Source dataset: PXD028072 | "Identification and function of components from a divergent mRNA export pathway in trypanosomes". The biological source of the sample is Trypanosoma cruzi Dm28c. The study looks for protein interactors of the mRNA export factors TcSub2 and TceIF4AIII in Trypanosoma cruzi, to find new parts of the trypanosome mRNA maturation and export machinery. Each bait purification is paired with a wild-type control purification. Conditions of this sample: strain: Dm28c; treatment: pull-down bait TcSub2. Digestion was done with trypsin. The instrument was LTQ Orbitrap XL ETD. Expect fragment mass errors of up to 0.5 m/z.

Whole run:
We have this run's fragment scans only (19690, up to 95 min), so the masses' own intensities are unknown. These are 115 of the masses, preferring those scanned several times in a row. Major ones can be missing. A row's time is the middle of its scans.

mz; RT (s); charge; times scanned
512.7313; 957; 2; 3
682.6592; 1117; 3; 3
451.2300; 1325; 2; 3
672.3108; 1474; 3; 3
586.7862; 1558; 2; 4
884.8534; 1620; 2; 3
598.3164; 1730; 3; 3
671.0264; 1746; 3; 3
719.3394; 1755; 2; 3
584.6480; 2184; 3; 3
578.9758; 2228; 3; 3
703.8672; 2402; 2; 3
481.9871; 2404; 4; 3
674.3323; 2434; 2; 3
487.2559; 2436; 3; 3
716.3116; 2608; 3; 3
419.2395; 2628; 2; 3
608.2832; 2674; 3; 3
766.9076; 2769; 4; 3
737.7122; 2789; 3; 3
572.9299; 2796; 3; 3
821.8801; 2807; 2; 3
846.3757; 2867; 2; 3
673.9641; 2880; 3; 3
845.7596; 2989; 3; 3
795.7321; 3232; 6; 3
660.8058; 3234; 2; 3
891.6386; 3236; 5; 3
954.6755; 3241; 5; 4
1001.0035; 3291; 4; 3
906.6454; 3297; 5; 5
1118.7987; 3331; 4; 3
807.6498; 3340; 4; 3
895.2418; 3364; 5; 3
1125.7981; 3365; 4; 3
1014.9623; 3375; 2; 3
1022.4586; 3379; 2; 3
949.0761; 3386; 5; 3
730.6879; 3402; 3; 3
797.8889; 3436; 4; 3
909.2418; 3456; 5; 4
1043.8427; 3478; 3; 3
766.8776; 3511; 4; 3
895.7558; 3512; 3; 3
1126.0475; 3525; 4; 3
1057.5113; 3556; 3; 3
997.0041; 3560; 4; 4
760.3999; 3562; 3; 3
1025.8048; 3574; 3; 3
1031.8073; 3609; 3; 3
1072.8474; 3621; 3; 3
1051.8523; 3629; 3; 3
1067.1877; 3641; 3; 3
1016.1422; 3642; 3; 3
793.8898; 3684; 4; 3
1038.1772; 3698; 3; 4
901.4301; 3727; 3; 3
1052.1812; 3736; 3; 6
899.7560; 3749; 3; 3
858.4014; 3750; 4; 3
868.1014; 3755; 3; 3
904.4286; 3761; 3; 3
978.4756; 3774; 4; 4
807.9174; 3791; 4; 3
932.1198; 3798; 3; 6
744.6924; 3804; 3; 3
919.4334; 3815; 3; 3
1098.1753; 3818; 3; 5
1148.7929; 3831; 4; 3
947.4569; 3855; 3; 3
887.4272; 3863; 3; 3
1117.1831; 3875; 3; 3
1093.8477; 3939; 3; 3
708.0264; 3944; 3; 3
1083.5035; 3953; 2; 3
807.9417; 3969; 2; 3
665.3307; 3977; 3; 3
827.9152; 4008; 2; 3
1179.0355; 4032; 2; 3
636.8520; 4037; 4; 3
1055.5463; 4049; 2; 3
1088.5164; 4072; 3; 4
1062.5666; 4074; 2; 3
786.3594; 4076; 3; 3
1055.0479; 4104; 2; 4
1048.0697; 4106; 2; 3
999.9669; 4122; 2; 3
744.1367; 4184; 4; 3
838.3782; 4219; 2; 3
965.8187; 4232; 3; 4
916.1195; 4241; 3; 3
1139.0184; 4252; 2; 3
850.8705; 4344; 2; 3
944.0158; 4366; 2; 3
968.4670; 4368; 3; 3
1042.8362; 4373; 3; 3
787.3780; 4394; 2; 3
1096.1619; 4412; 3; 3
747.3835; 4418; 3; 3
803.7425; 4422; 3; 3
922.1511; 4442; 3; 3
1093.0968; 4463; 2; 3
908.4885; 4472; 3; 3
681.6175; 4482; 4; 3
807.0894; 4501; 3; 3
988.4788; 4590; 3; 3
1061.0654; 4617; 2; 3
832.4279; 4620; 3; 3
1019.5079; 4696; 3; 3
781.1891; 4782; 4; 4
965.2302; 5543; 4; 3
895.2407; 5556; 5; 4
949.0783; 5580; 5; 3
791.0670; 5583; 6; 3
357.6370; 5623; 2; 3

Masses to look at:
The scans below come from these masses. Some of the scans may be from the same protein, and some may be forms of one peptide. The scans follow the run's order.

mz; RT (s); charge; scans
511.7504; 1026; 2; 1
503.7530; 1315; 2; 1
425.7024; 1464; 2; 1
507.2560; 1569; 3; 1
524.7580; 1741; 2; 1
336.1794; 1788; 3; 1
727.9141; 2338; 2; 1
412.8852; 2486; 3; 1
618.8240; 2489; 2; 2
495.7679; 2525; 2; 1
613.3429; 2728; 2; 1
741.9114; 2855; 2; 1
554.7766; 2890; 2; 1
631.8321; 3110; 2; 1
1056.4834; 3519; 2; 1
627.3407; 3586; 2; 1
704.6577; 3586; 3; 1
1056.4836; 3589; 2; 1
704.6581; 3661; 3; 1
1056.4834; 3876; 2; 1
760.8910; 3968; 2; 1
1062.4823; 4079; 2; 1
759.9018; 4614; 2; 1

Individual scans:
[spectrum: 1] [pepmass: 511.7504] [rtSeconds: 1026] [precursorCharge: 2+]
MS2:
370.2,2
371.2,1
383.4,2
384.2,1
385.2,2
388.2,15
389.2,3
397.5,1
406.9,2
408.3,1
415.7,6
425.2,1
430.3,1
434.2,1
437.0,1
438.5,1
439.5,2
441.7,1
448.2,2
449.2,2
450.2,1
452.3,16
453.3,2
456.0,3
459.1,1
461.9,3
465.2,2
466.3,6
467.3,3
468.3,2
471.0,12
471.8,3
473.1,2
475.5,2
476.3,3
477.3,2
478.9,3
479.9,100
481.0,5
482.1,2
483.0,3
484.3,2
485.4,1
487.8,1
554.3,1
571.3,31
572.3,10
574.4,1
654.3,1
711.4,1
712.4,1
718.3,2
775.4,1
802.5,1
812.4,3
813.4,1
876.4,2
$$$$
Peptide call: RVEADM(ox)GTK
Reliability: 99%
Source protein: Pyruvate, phosphate dikinase (ppdk2, Q9GN79)
Peak identities: b3 = 385.2, b7^2 = 388.2, y4 = 452.3, y4+i = 453.3, b5 = 571.3, b5+i = 572.3, b8 = 876.4

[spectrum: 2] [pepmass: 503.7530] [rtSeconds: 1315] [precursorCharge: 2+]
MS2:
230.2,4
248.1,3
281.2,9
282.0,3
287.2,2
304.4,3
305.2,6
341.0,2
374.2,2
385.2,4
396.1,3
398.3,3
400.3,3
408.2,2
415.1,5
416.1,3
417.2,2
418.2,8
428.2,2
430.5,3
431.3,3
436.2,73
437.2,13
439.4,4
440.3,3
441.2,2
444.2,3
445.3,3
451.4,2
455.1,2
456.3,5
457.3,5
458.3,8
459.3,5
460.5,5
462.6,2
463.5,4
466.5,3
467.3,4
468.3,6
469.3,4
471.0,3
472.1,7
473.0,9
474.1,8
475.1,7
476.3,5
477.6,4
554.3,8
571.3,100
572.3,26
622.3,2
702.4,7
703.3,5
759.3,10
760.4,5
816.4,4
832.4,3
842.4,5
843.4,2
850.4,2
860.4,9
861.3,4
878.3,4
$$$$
Compared with scan 1, the neutral mass is about 15.99 Da lighter. Shared peaks include that scan's b3 and b5. Moved by the same mass: scan 1's b8 to 860.4, y4 to 436.2.
Peptide call: RVEADMGTK
Reliability: 99%
Source protein: Pyruvate, phosphate dikinase (ppdk2, Q9GN79)
Peak identities: y2 = 248.1, y3-18 = 287.2, y3 = 305.2, b3 = 385.2, y4-18 = 418.2, y4 = 436.2, y4+i = 437.2, b4 = 456.3, b5-17 = 554.3, b5 = 571.3, b5+i = 572.3, y6 = 622.3, b6 = 702.4, b7 = 759.3, b7+i = 760.4, b8-18 = 842.4, y8 = 850.4, b8 = 860.4, b8+i = 861.3

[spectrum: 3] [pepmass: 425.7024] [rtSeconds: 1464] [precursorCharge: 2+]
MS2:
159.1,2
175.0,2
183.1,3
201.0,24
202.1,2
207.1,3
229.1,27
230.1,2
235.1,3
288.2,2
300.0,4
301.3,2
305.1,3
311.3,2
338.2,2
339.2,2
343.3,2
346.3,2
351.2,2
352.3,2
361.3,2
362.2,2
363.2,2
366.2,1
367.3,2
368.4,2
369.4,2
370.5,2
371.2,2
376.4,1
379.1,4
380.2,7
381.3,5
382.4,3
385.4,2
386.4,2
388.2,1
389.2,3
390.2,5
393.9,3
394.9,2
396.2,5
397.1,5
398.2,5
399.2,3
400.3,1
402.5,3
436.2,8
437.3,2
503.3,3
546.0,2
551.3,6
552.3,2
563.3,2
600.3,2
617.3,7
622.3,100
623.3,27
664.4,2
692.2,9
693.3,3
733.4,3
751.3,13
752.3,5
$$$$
Relative to scan 2, the neutral mass is about 156.10 Da lighter. Recurring here: that scan's y3, y4 and y6. Moved by the same mass: that scan's b3 to 229.1 (b2 here).
Peptide call: VEADMGTK
Reliability: 98%
Source protein: Pyruvate, phosphate dikinase (ppdk2, Q9GN79)
Peak identities: a2 = 201.0, b2 = 229.1, y3 = 305.1, b4-18 = 397.1, y4 = 436.2, y4+i = 437.3, y5 = 551.3, y5+i = 552.3, y6 = 622.3, y6+i = 623.3, y7-18 = 733.4, y7 = 751.3, y7+i = 752.3

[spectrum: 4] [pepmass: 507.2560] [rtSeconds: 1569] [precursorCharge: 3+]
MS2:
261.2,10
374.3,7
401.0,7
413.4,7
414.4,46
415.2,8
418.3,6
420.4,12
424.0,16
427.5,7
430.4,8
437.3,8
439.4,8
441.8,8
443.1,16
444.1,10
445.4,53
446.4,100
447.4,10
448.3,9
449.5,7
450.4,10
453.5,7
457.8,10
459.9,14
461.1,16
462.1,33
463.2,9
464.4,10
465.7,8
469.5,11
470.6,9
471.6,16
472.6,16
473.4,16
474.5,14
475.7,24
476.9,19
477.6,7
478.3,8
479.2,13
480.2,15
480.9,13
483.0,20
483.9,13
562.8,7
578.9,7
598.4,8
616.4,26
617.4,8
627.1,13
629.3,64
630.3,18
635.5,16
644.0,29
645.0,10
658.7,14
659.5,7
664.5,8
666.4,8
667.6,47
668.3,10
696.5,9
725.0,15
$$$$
Peptide call: ADGNRDM(ox)KELLGGK
Reliability: 99%
Source protein: Pyruvate, phosphate dikinase (ppdk2, Q9GN79)
Peak identities: y3 = 261.2, y4 = 374.3, y12^3 = 445.4, y8^2 = 446.4, y6 = 616.4, y6+i = 617.4, b6 = 629.3, y12^2 = 667.6, y13^2 = 725.0

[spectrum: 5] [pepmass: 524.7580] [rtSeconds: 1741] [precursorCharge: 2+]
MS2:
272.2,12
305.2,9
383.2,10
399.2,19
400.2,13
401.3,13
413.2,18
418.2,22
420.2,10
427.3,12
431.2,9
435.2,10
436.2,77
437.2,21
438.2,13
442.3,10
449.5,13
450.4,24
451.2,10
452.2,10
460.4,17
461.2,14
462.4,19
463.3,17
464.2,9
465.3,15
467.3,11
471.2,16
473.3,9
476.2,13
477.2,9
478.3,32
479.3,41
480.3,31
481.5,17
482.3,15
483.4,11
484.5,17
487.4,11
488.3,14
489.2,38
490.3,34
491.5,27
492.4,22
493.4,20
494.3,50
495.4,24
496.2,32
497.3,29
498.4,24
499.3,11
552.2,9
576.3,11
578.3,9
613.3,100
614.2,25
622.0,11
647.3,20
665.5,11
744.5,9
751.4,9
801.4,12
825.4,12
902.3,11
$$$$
Relative to scan 2, this peptide measures about 42.01 Da heavier. Shared peaks include that scan's y3 and y4. Moved by the same mass: scan 2's b3 to 427.3, b5 to 613.3, b6 to 744.5, b7 to 801.4, b8 to 902.3.
Peptide call: (ac)-RVEADMGTK
Reliability: 70%
Source protein: Pyruvate, phosphate dikinase (ppdk2, Q9GN79), if the peptide is right
Peak identities: y3 = 305.2, a3 = 399.2, b3 = 427.3, y4 = 436.2, y4+i = 437.2, b5 = 613.3, b5+i = 614.2, b6 = 744.5, y7 = 751.4, b7 = 801.4, b8 = 902.3

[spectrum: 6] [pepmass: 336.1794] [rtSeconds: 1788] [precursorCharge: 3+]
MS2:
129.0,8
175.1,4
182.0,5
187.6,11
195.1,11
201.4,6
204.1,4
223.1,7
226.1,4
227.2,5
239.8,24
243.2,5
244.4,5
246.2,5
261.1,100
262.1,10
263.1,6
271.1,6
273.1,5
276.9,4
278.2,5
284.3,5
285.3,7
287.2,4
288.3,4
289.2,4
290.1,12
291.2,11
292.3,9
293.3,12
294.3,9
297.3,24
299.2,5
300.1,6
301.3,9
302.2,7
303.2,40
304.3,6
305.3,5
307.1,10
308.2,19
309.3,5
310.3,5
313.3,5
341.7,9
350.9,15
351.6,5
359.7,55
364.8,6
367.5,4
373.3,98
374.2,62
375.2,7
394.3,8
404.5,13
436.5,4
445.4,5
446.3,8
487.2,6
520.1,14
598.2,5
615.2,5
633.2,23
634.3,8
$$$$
Peptide call: DM(ox)KELLGGK
Reliability: 99%
Source protein: Pyruvate, phosphate dikinase (ppdk2, Q9GN79)
Peak identities: y4^2 = 187.6, y2 = 204.1, y3 = 261.1, y8^2 = 446.3, y5 = 487.2, b4 = 520.1, b5 = 633.2, b5+i = 634.3

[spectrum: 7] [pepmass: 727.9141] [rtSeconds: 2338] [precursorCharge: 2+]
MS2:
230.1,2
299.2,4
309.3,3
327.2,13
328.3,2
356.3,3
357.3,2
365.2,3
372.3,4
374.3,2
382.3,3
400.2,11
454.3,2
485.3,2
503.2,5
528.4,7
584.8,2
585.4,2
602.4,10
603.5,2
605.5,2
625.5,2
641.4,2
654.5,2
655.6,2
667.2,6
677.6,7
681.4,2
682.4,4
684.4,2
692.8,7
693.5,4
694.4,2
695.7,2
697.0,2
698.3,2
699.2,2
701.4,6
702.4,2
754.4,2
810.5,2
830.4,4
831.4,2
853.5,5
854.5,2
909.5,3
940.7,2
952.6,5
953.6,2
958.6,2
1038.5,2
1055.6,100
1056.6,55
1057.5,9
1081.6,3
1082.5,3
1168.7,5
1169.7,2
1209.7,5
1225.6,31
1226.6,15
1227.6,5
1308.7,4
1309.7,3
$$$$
Peptide call: TKGLPQEVVEQVK
Reliability: 99%
Source protein: Pyruvate, phosphate dikinase (ppdk2, Q9GN79)
Peak identities: b2 = 230.1, y3-18 = 356.3, a4 = 372.3, y3 = 374.3, b4-18 = 382.3, b4 = 400.2, y4-18 = 485.3, y4 = 503.2, y9^2 = 528.4, y5 = 602.4, y5+i = 603.5, b6 = 625.5, y12^2 = 677.6, y6-17 = 684.4, y6 = 701.4, y6+i = 702.4, b7 = 754.4, y7 = 830.4, y7+i = 831.4, b8 = 853.5, b8+i = 854.5, b9 = 952.6, b9+i = 953.6, y8 = 958.6, y9-17 = 1038.5, y9 = 1055.6, y9+i = 1056.6, b10 = 1081.6, b10+i = 1082.5, y10 = 1168.7, y10+i = 1169.7, b11 = 1209.7, y11 = 1225.6, y11+i = 1226.6, b12 = 1308.7, b12+i = 1309.7

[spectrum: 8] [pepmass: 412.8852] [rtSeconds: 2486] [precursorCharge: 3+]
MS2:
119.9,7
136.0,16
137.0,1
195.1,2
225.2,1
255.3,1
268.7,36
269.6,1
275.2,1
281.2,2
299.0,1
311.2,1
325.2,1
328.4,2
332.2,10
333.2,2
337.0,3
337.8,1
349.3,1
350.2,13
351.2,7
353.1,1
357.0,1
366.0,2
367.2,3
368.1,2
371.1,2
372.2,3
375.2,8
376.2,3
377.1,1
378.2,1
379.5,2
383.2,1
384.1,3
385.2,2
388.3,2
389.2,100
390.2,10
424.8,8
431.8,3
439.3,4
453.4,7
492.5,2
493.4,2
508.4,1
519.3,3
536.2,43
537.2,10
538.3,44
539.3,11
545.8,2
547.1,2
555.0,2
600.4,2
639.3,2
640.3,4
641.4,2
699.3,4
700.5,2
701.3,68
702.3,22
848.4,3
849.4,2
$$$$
Peptide call: KFVYYFGGQK
Reliability: 99%
Source protein: Pyruvate, phosphate dikinase (ppdk2, Q9GN79)
Peak identities: imm(Y) = 136.0, y4^2 = 195.1, y5^2 = 268.7, y3 = 332.2, y6^2 = 350.2, y4-17 = 372.2, b3 = 375.2, b3+i = 376.2, y4 = 389.2, y4+i = 390.2, b6^2 = 424.8, y7^2 = 431.8, b7^2 = 453.4, y5 = 536.2, y5+i = 537.2, b4 = 538.3, b4+i = 539.3, y6 = 699.3, y6+i = 700.5, b5 = 701.3, b5+i = 702.3, b6 = 848.4, b6+i = 849.4

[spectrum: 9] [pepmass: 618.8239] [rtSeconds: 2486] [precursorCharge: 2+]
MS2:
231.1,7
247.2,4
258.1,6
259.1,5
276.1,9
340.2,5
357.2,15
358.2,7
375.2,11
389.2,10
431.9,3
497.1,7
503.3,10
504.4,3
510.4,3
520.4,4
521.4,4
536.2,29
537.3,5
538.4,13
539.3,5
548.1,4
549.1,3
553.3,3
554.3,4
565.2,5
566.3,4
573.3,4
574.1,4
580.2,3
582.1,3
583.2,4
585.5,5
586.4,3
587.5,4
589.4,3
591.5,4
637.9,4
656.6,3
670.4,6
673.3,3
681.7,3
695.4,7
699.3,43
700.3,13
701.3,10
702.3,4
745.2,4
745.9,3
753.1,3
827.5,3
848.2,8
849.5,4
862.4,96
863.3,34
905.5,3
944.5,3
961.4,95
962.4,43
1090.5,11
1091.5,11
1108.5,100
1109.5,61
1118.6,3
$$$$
The same neutral mass as scan 8, at another charge and at about the same time. Recurring here: scan 8's b3, b4, y4, y5 and y6.
Peptide call: KFVYYFGGQK
Reliability: 99%
Source protein: Pyruvate, phosphate dikinase (ppdk2, Q9GN79)
Peak identities: b2 = 276.1, b3-18 = 357.2, b3 = 375.2, y4 = 389.2, b4-18 = 520.4, y5 = 536.2, y5+i = 537.3, b4 = 538.4, b4+i = 539.3, a5 = 673.3, y6 = 699.3, y6+i = 700.3, y7 = 862.4, y7+i = 863.3, b7 = 905.5, y8 = 961.4, b9 = 1090.5, y9 = 1108.5, y9+i = 1109.5

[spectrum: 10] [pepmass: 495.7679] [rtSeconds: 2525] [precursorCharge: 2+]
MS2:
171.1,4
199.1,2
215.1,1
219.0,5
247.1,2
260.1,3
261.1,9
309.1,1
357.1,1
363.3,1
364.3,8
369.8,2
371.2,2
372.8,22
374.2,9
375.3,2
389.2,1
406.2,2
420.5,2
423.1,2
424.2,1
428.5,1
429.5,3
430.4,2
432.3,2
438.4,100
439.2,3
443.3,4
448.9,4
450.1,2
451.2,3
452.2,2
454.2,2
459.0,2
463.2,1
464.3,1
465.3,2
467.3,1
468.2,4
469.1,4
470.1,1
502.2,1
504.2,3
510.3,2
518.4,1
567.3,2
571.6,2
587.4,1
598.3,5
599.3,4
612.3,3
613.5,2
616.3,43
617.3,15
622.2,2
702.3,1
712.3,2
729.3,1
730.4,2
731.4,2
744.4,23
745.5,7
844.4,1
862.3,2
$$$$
Compared with scan 6, this peptide measures about 16.00 Da lighter. Recurring here: scan 6's y3. Moved by the same mass, divided by the ion's charge: that scan's b4 to 504.2, b5 to 617.3, y8^2 to 438.4.
Peptide call: DMKELLGGK
Reliability: 99%
Source protein: Pyruvate, phosphate dikinase (ppdk2, Q9GN79)
Peak identities: a2 = 219.0, y3 = 261.1, y7^2 = 372.8, y4 = 374.2, y8^2 = 438.4, b4 = 504.2, y6-18 = 598.3, y6 = 616.3, b5 = 617.3, b6 = 730.4, y7 = 744.4, y7+i = 745.5

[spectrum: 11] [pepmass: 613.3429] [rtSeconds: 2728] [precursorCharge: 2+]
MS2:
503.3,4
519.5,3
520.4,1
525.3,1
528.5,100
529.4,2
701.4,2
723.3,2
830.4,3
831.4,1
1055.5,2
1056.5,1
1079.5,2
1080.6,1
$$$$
Against scan 7, this peptide measures about 229.14 Da lighter. Recurring here: scan 7's y4, y6, y7 and y9^2. Moved by the same mass: that scan's b7 to 525.3 (b5 here), b9 to 723.3 (b7 here), b12 to 1079.5 (b10 here).
Peptide call: GLPQEVVEQVK
Reliability: 99%
Source protein: Pyruvate, phosphate dikinase (ppdk2, Q9GN79)
Peak identities: y4 = 503.3, b5 = 525.3, y9^2 = 528.5, y6 = 701.4, b7 = 723.3, y7 = 830.4, y7+i = 831.4, b10 = 1079.5, b10+i = 1080.6

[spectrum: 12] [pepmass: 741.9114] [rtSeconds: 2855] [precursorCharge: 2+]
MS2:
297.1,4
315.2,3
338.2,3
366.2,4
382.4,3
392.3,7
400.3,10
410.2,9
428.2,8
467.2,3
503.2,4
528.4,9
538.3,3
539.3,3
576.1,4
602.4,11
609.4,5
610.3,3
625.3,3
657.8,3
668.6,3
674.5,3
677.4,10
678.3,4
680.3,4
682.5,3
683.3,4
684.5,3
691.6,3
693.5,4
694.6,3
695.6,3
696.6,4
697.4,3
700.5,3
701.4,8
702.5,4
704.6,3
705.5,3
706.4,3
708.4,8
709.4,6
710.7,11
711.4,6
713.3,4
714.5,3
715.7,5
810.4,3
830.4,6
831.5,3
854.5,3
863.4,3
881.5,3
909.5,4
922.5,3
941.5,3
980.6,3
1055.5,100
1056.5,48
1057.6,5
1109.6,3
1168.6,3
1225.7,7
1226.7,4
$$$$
Peptide call: T(fo)KGLPQEVVEQVK
Reliability: 50%
Competing matches: (fo)-TKGLPQEVVEQVK (40%)
The fragments leave the site open.
Source protein: Pyruvate, phosphate dikinase (ppdk2, Q9GN79)
Peak identities for the leading candidate: b3-18 = 297.1, b3 = 315.2, a4 = 400.3, b4-18 = 410.2, b4 = 428.2, y4 = 503.2, y9^2 = 528.4, y5 = 602.4, a6 = 625.3, y12^2 = 677.4, y6-18 = 683.3, y6 = 701.4, y6+i = 702.5, y7 = 830.4, y7+i = 831.5, b8-18 = 863.4, b8 = 881.5, y8-17 = 941.5, b9 = 980.6, y9 = 1055.5, y9+i = 1056.5, b10 = 1109.6, y10 = 1168.6, y11 = 1225.7, y11+i = 1226.7

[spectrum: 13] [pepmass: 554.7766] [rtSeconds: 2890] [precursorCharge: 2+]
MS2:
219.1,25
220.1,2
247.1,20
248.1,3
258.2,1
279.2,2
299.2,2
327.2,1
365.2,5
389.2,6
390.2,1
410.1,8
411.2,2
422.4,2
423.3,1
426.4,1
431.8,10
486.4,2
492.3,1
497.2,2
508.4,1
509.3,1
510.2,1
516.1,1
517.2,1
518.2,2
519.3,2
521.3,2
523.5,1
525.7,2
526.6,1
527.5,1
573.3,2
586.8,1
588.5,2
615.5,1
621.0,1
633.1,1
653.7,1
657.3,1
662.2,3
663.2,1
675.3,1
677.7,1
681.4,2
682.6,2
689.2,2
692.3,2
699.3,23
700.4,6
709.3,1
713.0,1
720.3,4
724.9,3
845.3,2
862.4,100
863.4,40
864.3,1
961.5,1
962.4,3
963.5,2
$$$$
Relative to scan 9, the neutral mass is about 128.09 Da lighter. Recurring here: that scan's y4, y6 and y7. Moved by the same mass: that scan's b3 to 247.1 (b2 here), b4 to 410.1 (b3 here), b9 to 962.4 (b8 here).
Peptide call: FVYYFGGQK
Reliability: 99%
Source protein: Pyruvate, phosphate dikinase (ppdk2, Q9GN79)
Peak identities: a2 = 219.1, b2 = 247.1, y4 = 389.2, y4+i = 390.2, b3 = 410.1, b3+i = 411.2, y7^2 = 431.8, b4 = 573.3, y6 = 699.3, y6+i = 700.4, b5 = 720.3, y7-17 = 845.3, y7 = 862.4, y7+i = 863.4, b8 = 962.4, b8+i = 963.5

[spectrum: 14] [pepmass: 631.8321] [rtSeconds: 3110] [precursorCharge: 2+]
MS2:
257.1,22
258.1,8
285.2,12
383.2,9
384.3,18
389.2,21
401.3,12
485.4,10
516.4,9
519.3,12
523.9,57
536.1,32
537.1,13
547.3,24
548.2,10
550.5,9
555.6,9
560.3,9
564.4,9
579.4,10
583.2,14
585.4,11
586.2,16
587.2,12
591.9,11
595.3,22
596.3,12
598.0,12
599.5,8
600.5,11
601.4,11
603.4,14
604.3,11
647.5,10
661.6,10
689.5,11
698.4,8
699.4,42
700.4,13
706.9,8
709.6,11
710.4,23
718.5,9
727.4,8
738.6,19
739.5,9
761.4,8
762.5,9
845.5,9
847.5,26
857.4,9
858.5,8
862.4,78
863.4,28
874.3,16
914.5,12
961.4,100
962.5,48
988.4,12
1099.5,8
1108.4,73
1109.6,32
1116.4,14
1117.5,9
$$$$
Compared with scan 8, this peptide measures about 26.02 Da heavier. Recurring here: that scan's y4, y5 and y6. Shifted by that mass: that scan's b3 to 401.3, b4 to 564.4, b5 to 727.4, b6 to 874.3.
Peptide call: (+26)-KFVYYFGGQK
Reliability: 90%
Source protein: Pyruvate, phosphate dikinase (ppdk2, Q9GN79)
Peak identities: y2-18 = 257.1, b2-17 = 285.2, b3-18 = 383.2, b3-17 = 384.3, y4 = 389.2, b3 = 401.3, y5 = 536.1, y5+i = 537.1, b4-17 = 547.3, b4-17+i = 548.2, b4 = 564.4, y6 = 699.4, y6+i = 700.4, b5 = 727.4, b6-17 = 857.4, y7 = 862.4, y7+i = 863.4, b6 = 874.3, b7-17 = 914.5, y8 = 961.4, y8+i = 962.5, b8 = 988.4, b9-17 = 1099.5, y9 = 1108.4, y9+i = 1109.6, b9 = 1116.4, b9+i = 1117.5

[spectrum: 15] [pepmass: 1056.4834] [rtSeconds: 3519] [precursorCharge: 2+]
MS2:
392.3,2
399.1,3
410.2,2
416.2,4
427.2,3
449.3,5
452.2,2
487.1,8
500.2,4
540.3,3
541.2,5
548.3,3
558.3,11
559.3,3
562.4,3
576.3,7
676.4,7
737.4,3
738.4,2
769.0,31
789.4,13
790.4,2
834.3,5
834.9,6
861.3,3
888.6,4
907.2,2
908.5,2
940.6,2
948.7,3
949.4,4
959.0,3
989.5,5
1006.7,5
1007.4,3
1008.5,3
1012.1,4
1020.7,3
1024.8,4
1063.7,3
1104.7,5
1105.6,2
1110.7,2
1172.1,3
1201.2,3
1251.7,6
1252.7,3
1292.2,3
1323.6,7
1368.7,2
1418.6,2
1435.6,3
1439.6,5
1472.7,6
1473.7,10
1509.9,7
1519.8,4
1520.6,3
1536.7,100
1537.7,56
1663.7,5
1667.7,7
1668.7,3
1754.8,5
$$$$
Peptide call: SGAAASMPGMM(ox)DTVLNLGMNK
Reliability: 98%
Source protein: Pyruvate, phosphate dikinase (ppdk2, Q9GN79)
Peak identities: y3 = 392.3, b6-18 = 427.2, y4 = 449.3, a7 = 548.3, b7-18 = 558.3, b7-18+i = 559.3, y5 = 562.4, b7 = 576.3, y6 = 676.4, y14^2 = 769.0, y7 = 789.4, y7+i = 790.4, b10 = 861.3, y8 = 888.6, y9 = 989.5, y10 = 1104.7, y10+i = 1105.6, y11 = 1251.7, y11+i = 1252.7, b14 = 1323.6, b15-18 = 1418.6, y13 = 1439.6, y14-17 = 1519.8, y14-17+i = 1520.6, y14 = 1536.7, y14+i = 1537.7, b17 = 1663.7, y15 = 1667.7, y15+i = 1668.7, y16 = 1754.8

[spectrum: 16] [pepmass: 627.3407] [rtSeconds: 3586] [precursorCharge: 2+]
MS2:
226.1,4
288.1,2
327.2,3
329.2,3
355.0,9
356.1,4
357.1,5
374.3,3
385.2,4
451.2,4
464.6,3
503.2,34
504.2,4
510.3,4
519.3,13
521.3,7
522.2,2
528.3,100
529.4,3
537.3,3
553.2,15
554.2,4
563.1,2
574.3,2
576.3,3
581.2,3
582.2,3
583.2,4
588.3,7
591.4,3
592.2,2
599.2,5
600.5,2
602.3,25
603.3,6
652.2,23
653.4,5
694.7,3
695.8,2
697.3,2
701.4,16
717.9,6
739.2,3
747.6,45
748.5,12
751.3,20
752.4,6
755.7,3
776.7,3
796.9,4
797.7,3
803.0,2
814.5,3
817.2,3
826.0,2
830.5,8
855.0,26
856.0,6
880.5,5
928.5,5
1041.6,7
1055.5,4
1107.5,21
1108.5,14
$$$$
Compared with scan 11, the neutral mass is about 28.00 Da heavier. The peaks in common include scan 11's y4, y6, y7 and y9^2. Shifted by that mass: scan 11's b5 to 553.2, b7 to 751.3, b10 to 1107.5.
Peptide call: (fo)-GLPQEVVEQVK
Reliability: 90%
Source protein: Pyruvate, phosphate dikinase (ppdk2, Q9GN79)
Peak identities: y3-17 = 357.1, y3 = 374.3, y4 = 503.2, y4+i = 504.2, y9-18^2 = 519.3, y9^2 = 528.3, b5 = 553.2, b5+i = 554.2, y5 = 602.3, y5+i = 603.3, b6 = 652.2, y6 = 701.4, b7 = 751.3, b7+i = 752.4, y7 = 830.5, y9 = 1055.5, b10 = 1107.5, b10+i = 1108.5

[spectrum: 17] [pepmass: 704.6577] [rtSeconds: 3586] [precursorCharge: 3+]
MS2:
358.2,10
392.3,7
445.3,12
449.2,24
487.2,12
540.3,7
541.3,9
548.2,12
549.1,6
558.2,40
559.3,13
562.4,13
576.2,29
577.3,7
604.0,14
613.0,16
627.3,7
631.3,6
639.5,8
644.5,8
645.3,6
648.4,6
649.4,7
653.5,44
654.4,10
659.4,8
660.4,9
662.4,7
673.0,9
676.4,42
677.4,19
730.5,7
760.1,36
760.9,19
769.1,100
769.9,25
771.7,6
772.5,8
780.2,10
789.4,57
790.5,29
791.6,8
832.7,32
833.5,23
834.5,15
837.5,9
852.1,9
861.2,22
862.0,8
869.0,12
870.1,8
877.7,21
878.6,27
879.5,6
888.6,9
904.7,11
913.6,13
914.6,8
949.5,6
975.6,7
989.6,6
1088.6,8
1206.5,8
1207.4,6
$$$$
The same neutral mass as scan 15, at another charge. Shared peaks include scan 15's b7, y3, y4, y6, y7, y8, y9 and y14^2.
Peptide call: SGAAASMPGMM(ox)DTVLNLGMNK
Reliability: 70%
Competing matches: SGAAASMPGM(ox)MDTVLNLGMNK (25%)
The fragments leave the site open.
Source protein: Pyruvate, phosphate dikinase (ppdk2, Q9GN79)
Peak identities for the leading candidate: b5 = 358.2, y3 = 392.3, b6 = 445.3, y4 = 449.2, a7 = 548.2, b7-18 = 558.2, b7-18+i = 559.3, y5 or b12^2 = 562.4, b7 = 576.2, b7+i = 577.3, b13^2 = 613.0, b14-18^2 = 653.5, y6-17 = 659.4, b14^2 = 662.4, y6 = 676.4, y6+i = 677.4, y14-18^2 = 760.1, y14^2 = 769.1, y7 = 789.4, y7+i = 790.5, b17^2 = 832.7, b18-18^2 = 852.1, b18^2 = 861.2, y16-18^2 = 869.0, y8 = 888.6, y17^2 = 913.6, y19-18^2 = 975.6, y9 = 989.6, b13-18 = 1206.5, b13-18+i = 1207.4

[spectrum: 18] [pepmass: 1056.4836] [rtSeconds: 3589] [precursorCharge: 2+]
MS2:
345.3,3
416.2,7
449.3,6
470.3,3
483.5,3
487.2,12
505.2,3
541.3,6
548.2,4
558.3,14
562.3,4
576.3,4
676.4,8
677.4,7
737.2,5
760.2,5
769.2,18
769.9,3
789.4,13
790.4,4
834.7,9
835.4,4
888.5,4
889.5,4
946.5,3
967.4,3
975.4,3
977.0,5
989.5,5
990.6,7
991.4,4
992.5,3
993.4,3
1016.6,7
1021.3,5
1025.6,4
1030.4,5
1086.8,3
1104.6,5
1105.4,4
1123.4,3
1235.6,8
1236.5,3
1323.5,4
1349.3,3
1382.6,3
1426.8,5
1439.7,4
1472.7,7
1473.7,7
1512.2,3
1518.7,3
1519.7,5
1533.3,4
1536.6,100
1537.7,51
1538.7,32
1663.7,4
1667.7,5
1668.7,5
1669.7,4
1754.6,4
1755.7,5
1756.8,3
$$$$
Same precursor as scan 15. A modification may sit on another residue here, which would move the fragments between the two sites. Shared peaks include scan 15's y7, y8, y9, y10, y13, y14, y14^2 and y15.
Peptide call: SGAAASMPGM(ox)MDTVLNLGMNK
Reliability: 95%
Source protein: Pyruvate, phosphate dikinase (ppdk2, Q9GN79)
Peak identities: y4 = 449.3, a7 = 548.2, b7-18 = 558.3, y5 = 562.3, b7 = 576.3, y6 = 676.4, y14^2 = 769.2, y7 = 789.4, y7+i = 790.4, y15^2 = 834.7, y8 = 888.5, y9 = 989.5, y10 = 1104.6, b12 = 1123.4, y11 = 1235.6, y11+i = 1236.5, b14 = 1323.5, y12 = 1382.6, y13 = 1439.7, y14-18 = 1518.7, y14-17 = 1519.7, y14 = 1536.6, y14+i = 1537.7, b17 = 1663.7, y15 = 1667.7, y15+i = 1668.7

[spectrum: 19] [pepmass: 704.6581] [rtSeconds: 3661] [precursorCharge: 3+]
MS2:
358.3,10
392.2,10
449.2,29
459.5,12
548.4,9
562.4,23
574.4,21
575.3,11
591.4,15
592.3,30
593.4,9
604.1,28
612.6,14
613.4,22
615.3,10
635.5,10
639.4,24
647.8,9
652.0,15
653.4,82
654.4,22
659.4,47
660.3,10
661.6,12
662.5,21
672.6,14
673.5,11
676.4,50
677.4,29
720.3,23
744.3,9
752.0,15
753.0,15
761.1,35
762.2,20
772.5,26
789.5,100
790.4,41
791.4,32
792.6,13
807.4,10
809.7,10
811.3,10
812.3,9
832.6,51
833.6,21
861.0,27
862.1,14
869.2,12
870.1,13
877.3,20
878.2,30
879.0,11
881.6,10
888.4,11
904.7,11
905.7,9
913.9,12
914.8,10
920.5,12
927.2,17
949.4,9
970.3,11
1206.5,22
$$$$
Same neutral mass as scan 18, at another charge. A modification may sit on another residue here, which would move the fragments between the two sites. Shared peaks include scan 18's y4, y5, y6, y7 and y8.
Peptide call: SGAAASM(ox)PGMMDTVLNLGMNK
Reliability: 98%
Source protein: Pyruvate, phosphate dikinase (ppdk2, Q9GN79)
Peak identities: b5 = 358.3, y3 = 392.2, y4 = 449.2, y5 = 562.4, b7 = 592.3, b7+i = 593.4, b14-18^2 = 653.4, y6-17 = 659.4, y6-17+i = 660.3, b14^2 = 662.5, y6 = 676.4, y6+i = 677.4, y14^2 = 761.1, y7 = 789.5, y7+i = 790.4, b17^2 = 832.6, b18^2 = 861.0, y16^2 = 878.2, y8 = 888.4, b13-18 = 1206.5

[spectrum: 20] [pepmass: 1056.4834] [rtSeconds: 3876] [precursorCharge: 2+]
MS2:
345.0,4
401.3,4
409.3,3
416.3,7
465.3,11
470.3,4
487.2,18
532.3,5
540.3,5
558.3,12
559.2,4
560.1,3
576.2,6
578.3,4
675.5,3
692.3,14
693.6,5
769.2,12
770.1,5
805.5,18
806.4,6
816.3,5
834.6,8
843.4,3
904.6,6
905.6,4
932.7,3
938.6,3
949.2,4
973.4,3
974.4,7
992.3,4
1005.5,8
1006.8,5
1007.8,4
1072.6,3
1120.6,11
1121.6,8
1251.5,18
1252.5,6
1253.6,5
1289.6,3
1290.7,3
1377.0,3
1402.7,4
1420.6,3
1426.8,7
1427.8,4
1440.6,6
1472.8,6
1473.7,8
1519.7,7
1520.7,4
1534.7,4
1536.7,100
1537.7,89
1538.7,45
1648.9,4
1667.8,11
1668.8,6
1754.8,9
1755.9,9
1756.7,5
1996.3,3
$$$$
The same precursor as scan 15, but 6 min later. A modification may sit on another residue here, which would move the fragments between the two sites. Shared peaks include that scan's b7, y11, y14, y14^2, y15 and y16.
Peptide call: SGAAASMPGMMDTVLNLGM(ox)NK
Reliability: 99%
Source protein: Pyruvate, phosphate dikinase (ppdk2, Q9GN79)
Peak identities: y4 = 465.3, b7-18 = 558.3, b7-18+i = 559.2, b7 = 576.2, y5 = 578.3, y6 = 692.3, y14^2 = 769.2, y7 = 805.5, y7+i = 806.4, y15^2 = 834.6, b10-18 = 843.4, y8 = 904.6, y8+i = 905.6, b11-18 = 974.4, b11 = 992.3, y9 = 1005.5, y10 = 1120.6, y10+i = 1121.6, y11 = 1251.5, y11+i = 1252.5, b14-18 = 1289.6, b14-18+i = 1290.7, b15-18 = 1402.7, b15 = 1420.6, y14-17 = 1519.7, y14-17+i = 1520.7, b16 = 1534.7, y14 = 1536.7, y14+i = 1537.7, y15 = 1667.8, y15+i = 1668.8, y16 = 1754.8, y16+i = 1755.9

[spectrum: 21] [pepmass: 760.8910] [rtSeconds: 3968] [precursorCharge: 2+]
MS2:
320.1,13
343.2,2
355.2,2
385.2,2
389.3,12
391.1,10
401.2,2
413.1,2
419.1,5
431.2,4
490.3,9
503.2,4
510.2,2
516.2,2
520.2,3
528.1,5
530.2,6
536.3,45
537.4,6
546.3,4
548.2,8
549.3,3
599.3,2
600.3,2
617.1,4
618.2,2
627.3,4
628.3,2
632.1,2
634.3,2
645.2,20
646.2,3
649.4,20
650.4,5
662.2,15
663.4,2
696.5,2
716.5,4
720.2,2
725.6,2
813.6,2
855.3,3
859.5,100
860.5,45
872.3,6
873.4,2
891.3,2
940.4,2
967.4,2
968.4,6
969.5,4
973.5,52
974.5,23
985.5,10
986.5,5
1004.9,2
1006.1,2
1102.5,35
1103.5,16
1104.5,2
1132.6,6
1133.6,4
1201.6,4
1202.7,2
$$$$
Peptide call: FGDVENPLLFS(fo)VR
Reliability: 85%
Source protein: Pyruvate, phosphate dikinase (ppdk2, Q9GN79)
Peak identities: b3 = 320.1, y3 = 389.3, a4 = 391.1, b4-18 = 401.2, b4 = 419.1, a5 = 520.2, b5-18 = 530.2, y4 = 536.3, y4+i = 537.4, b5 = 548.2, b5+i = 549.3, a6 = 634.3, b6-17 = 645.2, b6-17+i = 646.2, y5 = 649.4, y5+i = 650.4, b6 = 662.2, b6+i = 663.4, b8-17 = 855.3, y7 = 859.5, y7+i = 860.5, b8 = 872.3, b8+i = 873.4, b9-18 = 967.4, b9-17 = 968.4, b9-17+i = 969.5, y8 = 973.5, y8+i = 974.5, b9 = 985.5, b9+i = 986.5, y9 = 1102.5, y9+i = 1103.5, b10 = 1132.6, b10+i = 1133.6, y10 = 1201.6, y10+i = 1202.7

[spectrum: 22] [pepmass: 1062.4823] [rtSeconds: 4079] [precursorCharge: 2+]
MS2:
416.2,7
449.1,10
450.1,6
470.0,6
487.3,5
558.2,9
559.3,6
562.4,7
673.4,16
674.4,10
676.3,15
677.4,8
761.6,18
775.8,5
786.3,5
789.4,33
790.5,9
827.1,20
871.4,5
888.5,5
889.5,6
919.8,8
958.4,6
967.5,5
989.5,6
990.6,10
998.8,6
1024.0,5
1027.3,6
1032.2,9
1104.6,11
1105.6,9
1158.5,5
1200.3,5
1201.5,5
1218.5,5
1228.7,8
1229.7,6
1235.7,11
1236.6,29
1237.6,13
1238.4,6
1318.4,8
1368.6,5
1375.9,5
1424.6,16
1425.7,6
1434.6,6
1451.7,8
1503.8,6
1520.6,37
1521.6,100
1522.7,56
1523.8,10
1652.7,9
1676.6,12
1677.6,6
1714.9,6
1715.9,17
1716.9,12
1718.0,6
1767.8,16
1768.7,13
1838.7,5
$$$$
Against scan 18, this peptide measures about 12.00 Da heavier. The peaks in common include that scan's y4, y5, y6, y7, y8, y9, y10 and y11.
Peptide call: SGAAAS(fo)MPGMMDTVLNLGMNK
Reliability: 50%
Competing matches: (fo)-SGAAASMPGMMDTVLNLGMNK (20%); S(fo)GAAASMPGMMDTVLNLGMNK (10%)
The fragments leave the site open.
Source protein: Pyruvate, phosphate dikinase (ppdk2, Q9GN79)
Peak identities for the leading candidate: y4 = 449.1, y5 = 562.4, a8 = 673.4, y6 = 676.3, y6+i = 677.4, y7 = 789.4, y7+i = 790.5, y8 = 888.5, b10 = 889.5, y9 = 989.5, y19^2 = 990.6, y10 = 1104.6, y10+i = 1105.6, y11 = 1235.7, b13 = 1236.6, b13+i = 1237.6, y14-17 = 1503.8, y14 = 1520.6, b18-18 = 1714.9, b18-17 = 1715.9, b18-17+i = 1716.9

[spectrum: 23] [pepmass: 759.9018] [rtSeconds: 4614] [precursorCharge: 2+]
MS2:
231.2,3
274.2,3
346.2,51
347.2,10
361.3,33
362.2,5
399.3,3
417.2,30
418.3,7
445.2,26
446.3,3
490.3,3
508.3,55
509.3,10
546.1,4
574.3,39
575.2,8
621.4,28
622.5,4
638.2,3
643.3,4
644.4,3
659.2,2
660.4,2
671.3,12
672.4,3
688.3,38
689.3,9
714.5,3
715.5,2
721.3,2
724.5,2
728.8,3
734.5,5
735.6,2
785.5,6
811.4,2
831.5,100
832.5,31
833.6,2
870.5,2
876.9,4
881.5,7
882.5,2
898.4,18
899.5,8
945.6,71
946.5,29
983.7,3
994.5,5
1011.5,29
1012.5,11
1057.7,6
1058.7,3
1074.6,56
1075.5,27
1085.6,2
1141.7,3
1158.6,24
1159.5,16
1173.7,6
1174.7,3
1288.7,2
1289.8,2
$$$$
Peptide call: (+26)-FGDVENPLLFSVR
Reliability: 90%
Source protein: Pyruvate, phosphate dikinase (ppdk2, Q9GN79)
Peak identities: b2 = 231.2, y2 = 274.2, b3 = 346.2, y3 = 361.3, y3+i = 362.2, a4 = 417.2, b4 = 445.2, b4+i = 446.3, y4-18 = 490.3, y4 = 508.3, y4+i = 509.3, b5 = 574.3, b5+i = 575.2, y5 = 621.4, y5+i = 622.5, b6-17 = 671.3, b6-17+i = 672.4, b6 = 688.3, b6+i = 689.3, y6 = 734.5, y6+i = 735.6, b7 = 785.5, y7 = 831.5, y7+i = 832.5, a8 = 870.5, b8-17 = 881.5, b8-17+i = 882.5, b8 = 898.4, b8+i = 899.5, y8 = 945.6, y8+i = 946.5, b9-17 = 994.5, b9 = 1011.5, b9+i = 1012.5, y9-17 = 1057.7, y9-17+i = 1058.7, y9 = 1074.6, y9+i = 1075.5, b10-17 = 1141.7, b10 = 1158.6, b10+i = 1159.5, y10 = 1173.7, y10+i = 1174.7, y11 = 1288.7

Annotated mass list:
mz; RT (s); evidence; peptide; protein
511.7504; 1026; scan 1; RVEADM(ox)GTK; ppdk2
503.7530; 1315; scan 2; RVEADMGTK; ppdk2
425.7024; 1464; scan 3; VEADMGTK; ppdk2
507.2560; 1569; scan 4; ADGNRDM(ox)KELLGGK; ppdk2
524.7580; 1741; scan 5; (ac)-RVEADMGTK (uncertain); ppdk2, if the peptide is right
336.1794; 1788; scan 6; DM(ox)KELLGGK; ppdk2
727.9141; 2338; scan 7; TKGLPQEVVEQVK; ppdk2
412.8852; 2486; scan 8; KFVYYFGGQK; ppdk2
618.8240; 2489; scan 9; KFVYYFGGQK; ppdk2
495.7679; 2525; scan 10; DMKELLGGK; ppdk2
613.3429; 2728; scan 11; GLPQEVVEQVK; ppdk2
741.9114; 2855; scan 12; T(fo)KGLPQEVVEQVK (site uncertain); ppdk2
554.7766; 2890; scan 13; FVYYFGGQK; ppdk2
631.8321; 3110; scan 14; (+26)-KFVYYFGGQK; ppdk2
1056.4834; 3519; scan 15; SGAAASMPGMM(ox)DTVLNLGMNK; ppdk2
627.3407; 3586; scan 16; (fo)-GLPQEVVEQVK; ppdk2
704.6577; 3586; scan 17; SGAAASMPGMM(ox)DTVLNLGMNK (site uncertain); ppdk2
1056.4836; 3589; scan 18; SGAAASMPGM(ox)MDTVLNLGMNK; ppdk2
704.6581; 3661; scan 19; SGAAASM(ox)PGMMDTVLNLGMNK; ppdk2
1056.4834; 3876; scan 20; SGAAASMPGMMDTVLNLGM(ox)NK; ppdk2
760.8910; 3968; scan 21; FGDVENPLLFS(fo)VR; ppdk2
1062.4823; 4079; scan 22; SGAAAS(fo)MPGMMDTVLNLGMNK (site uncertain); ppdk2
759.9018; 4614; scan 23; (+26)-FGDVENPLLFSVR; ppdk2

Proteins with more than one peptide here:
- Scans 1, 2, 3, 4, 6, 7, 8, 9, 10, 11, 12, 13, 14, 15, 16, 17, 18, 19, 20, 21, 22 and 23: 10 peptides of Pyruvate, phosphate dikinase (ppdk2, Q9GN79). These scans cover residues 5-28, 59-71 and 76-118 of its 913 residues. Scan 5 may belong here too.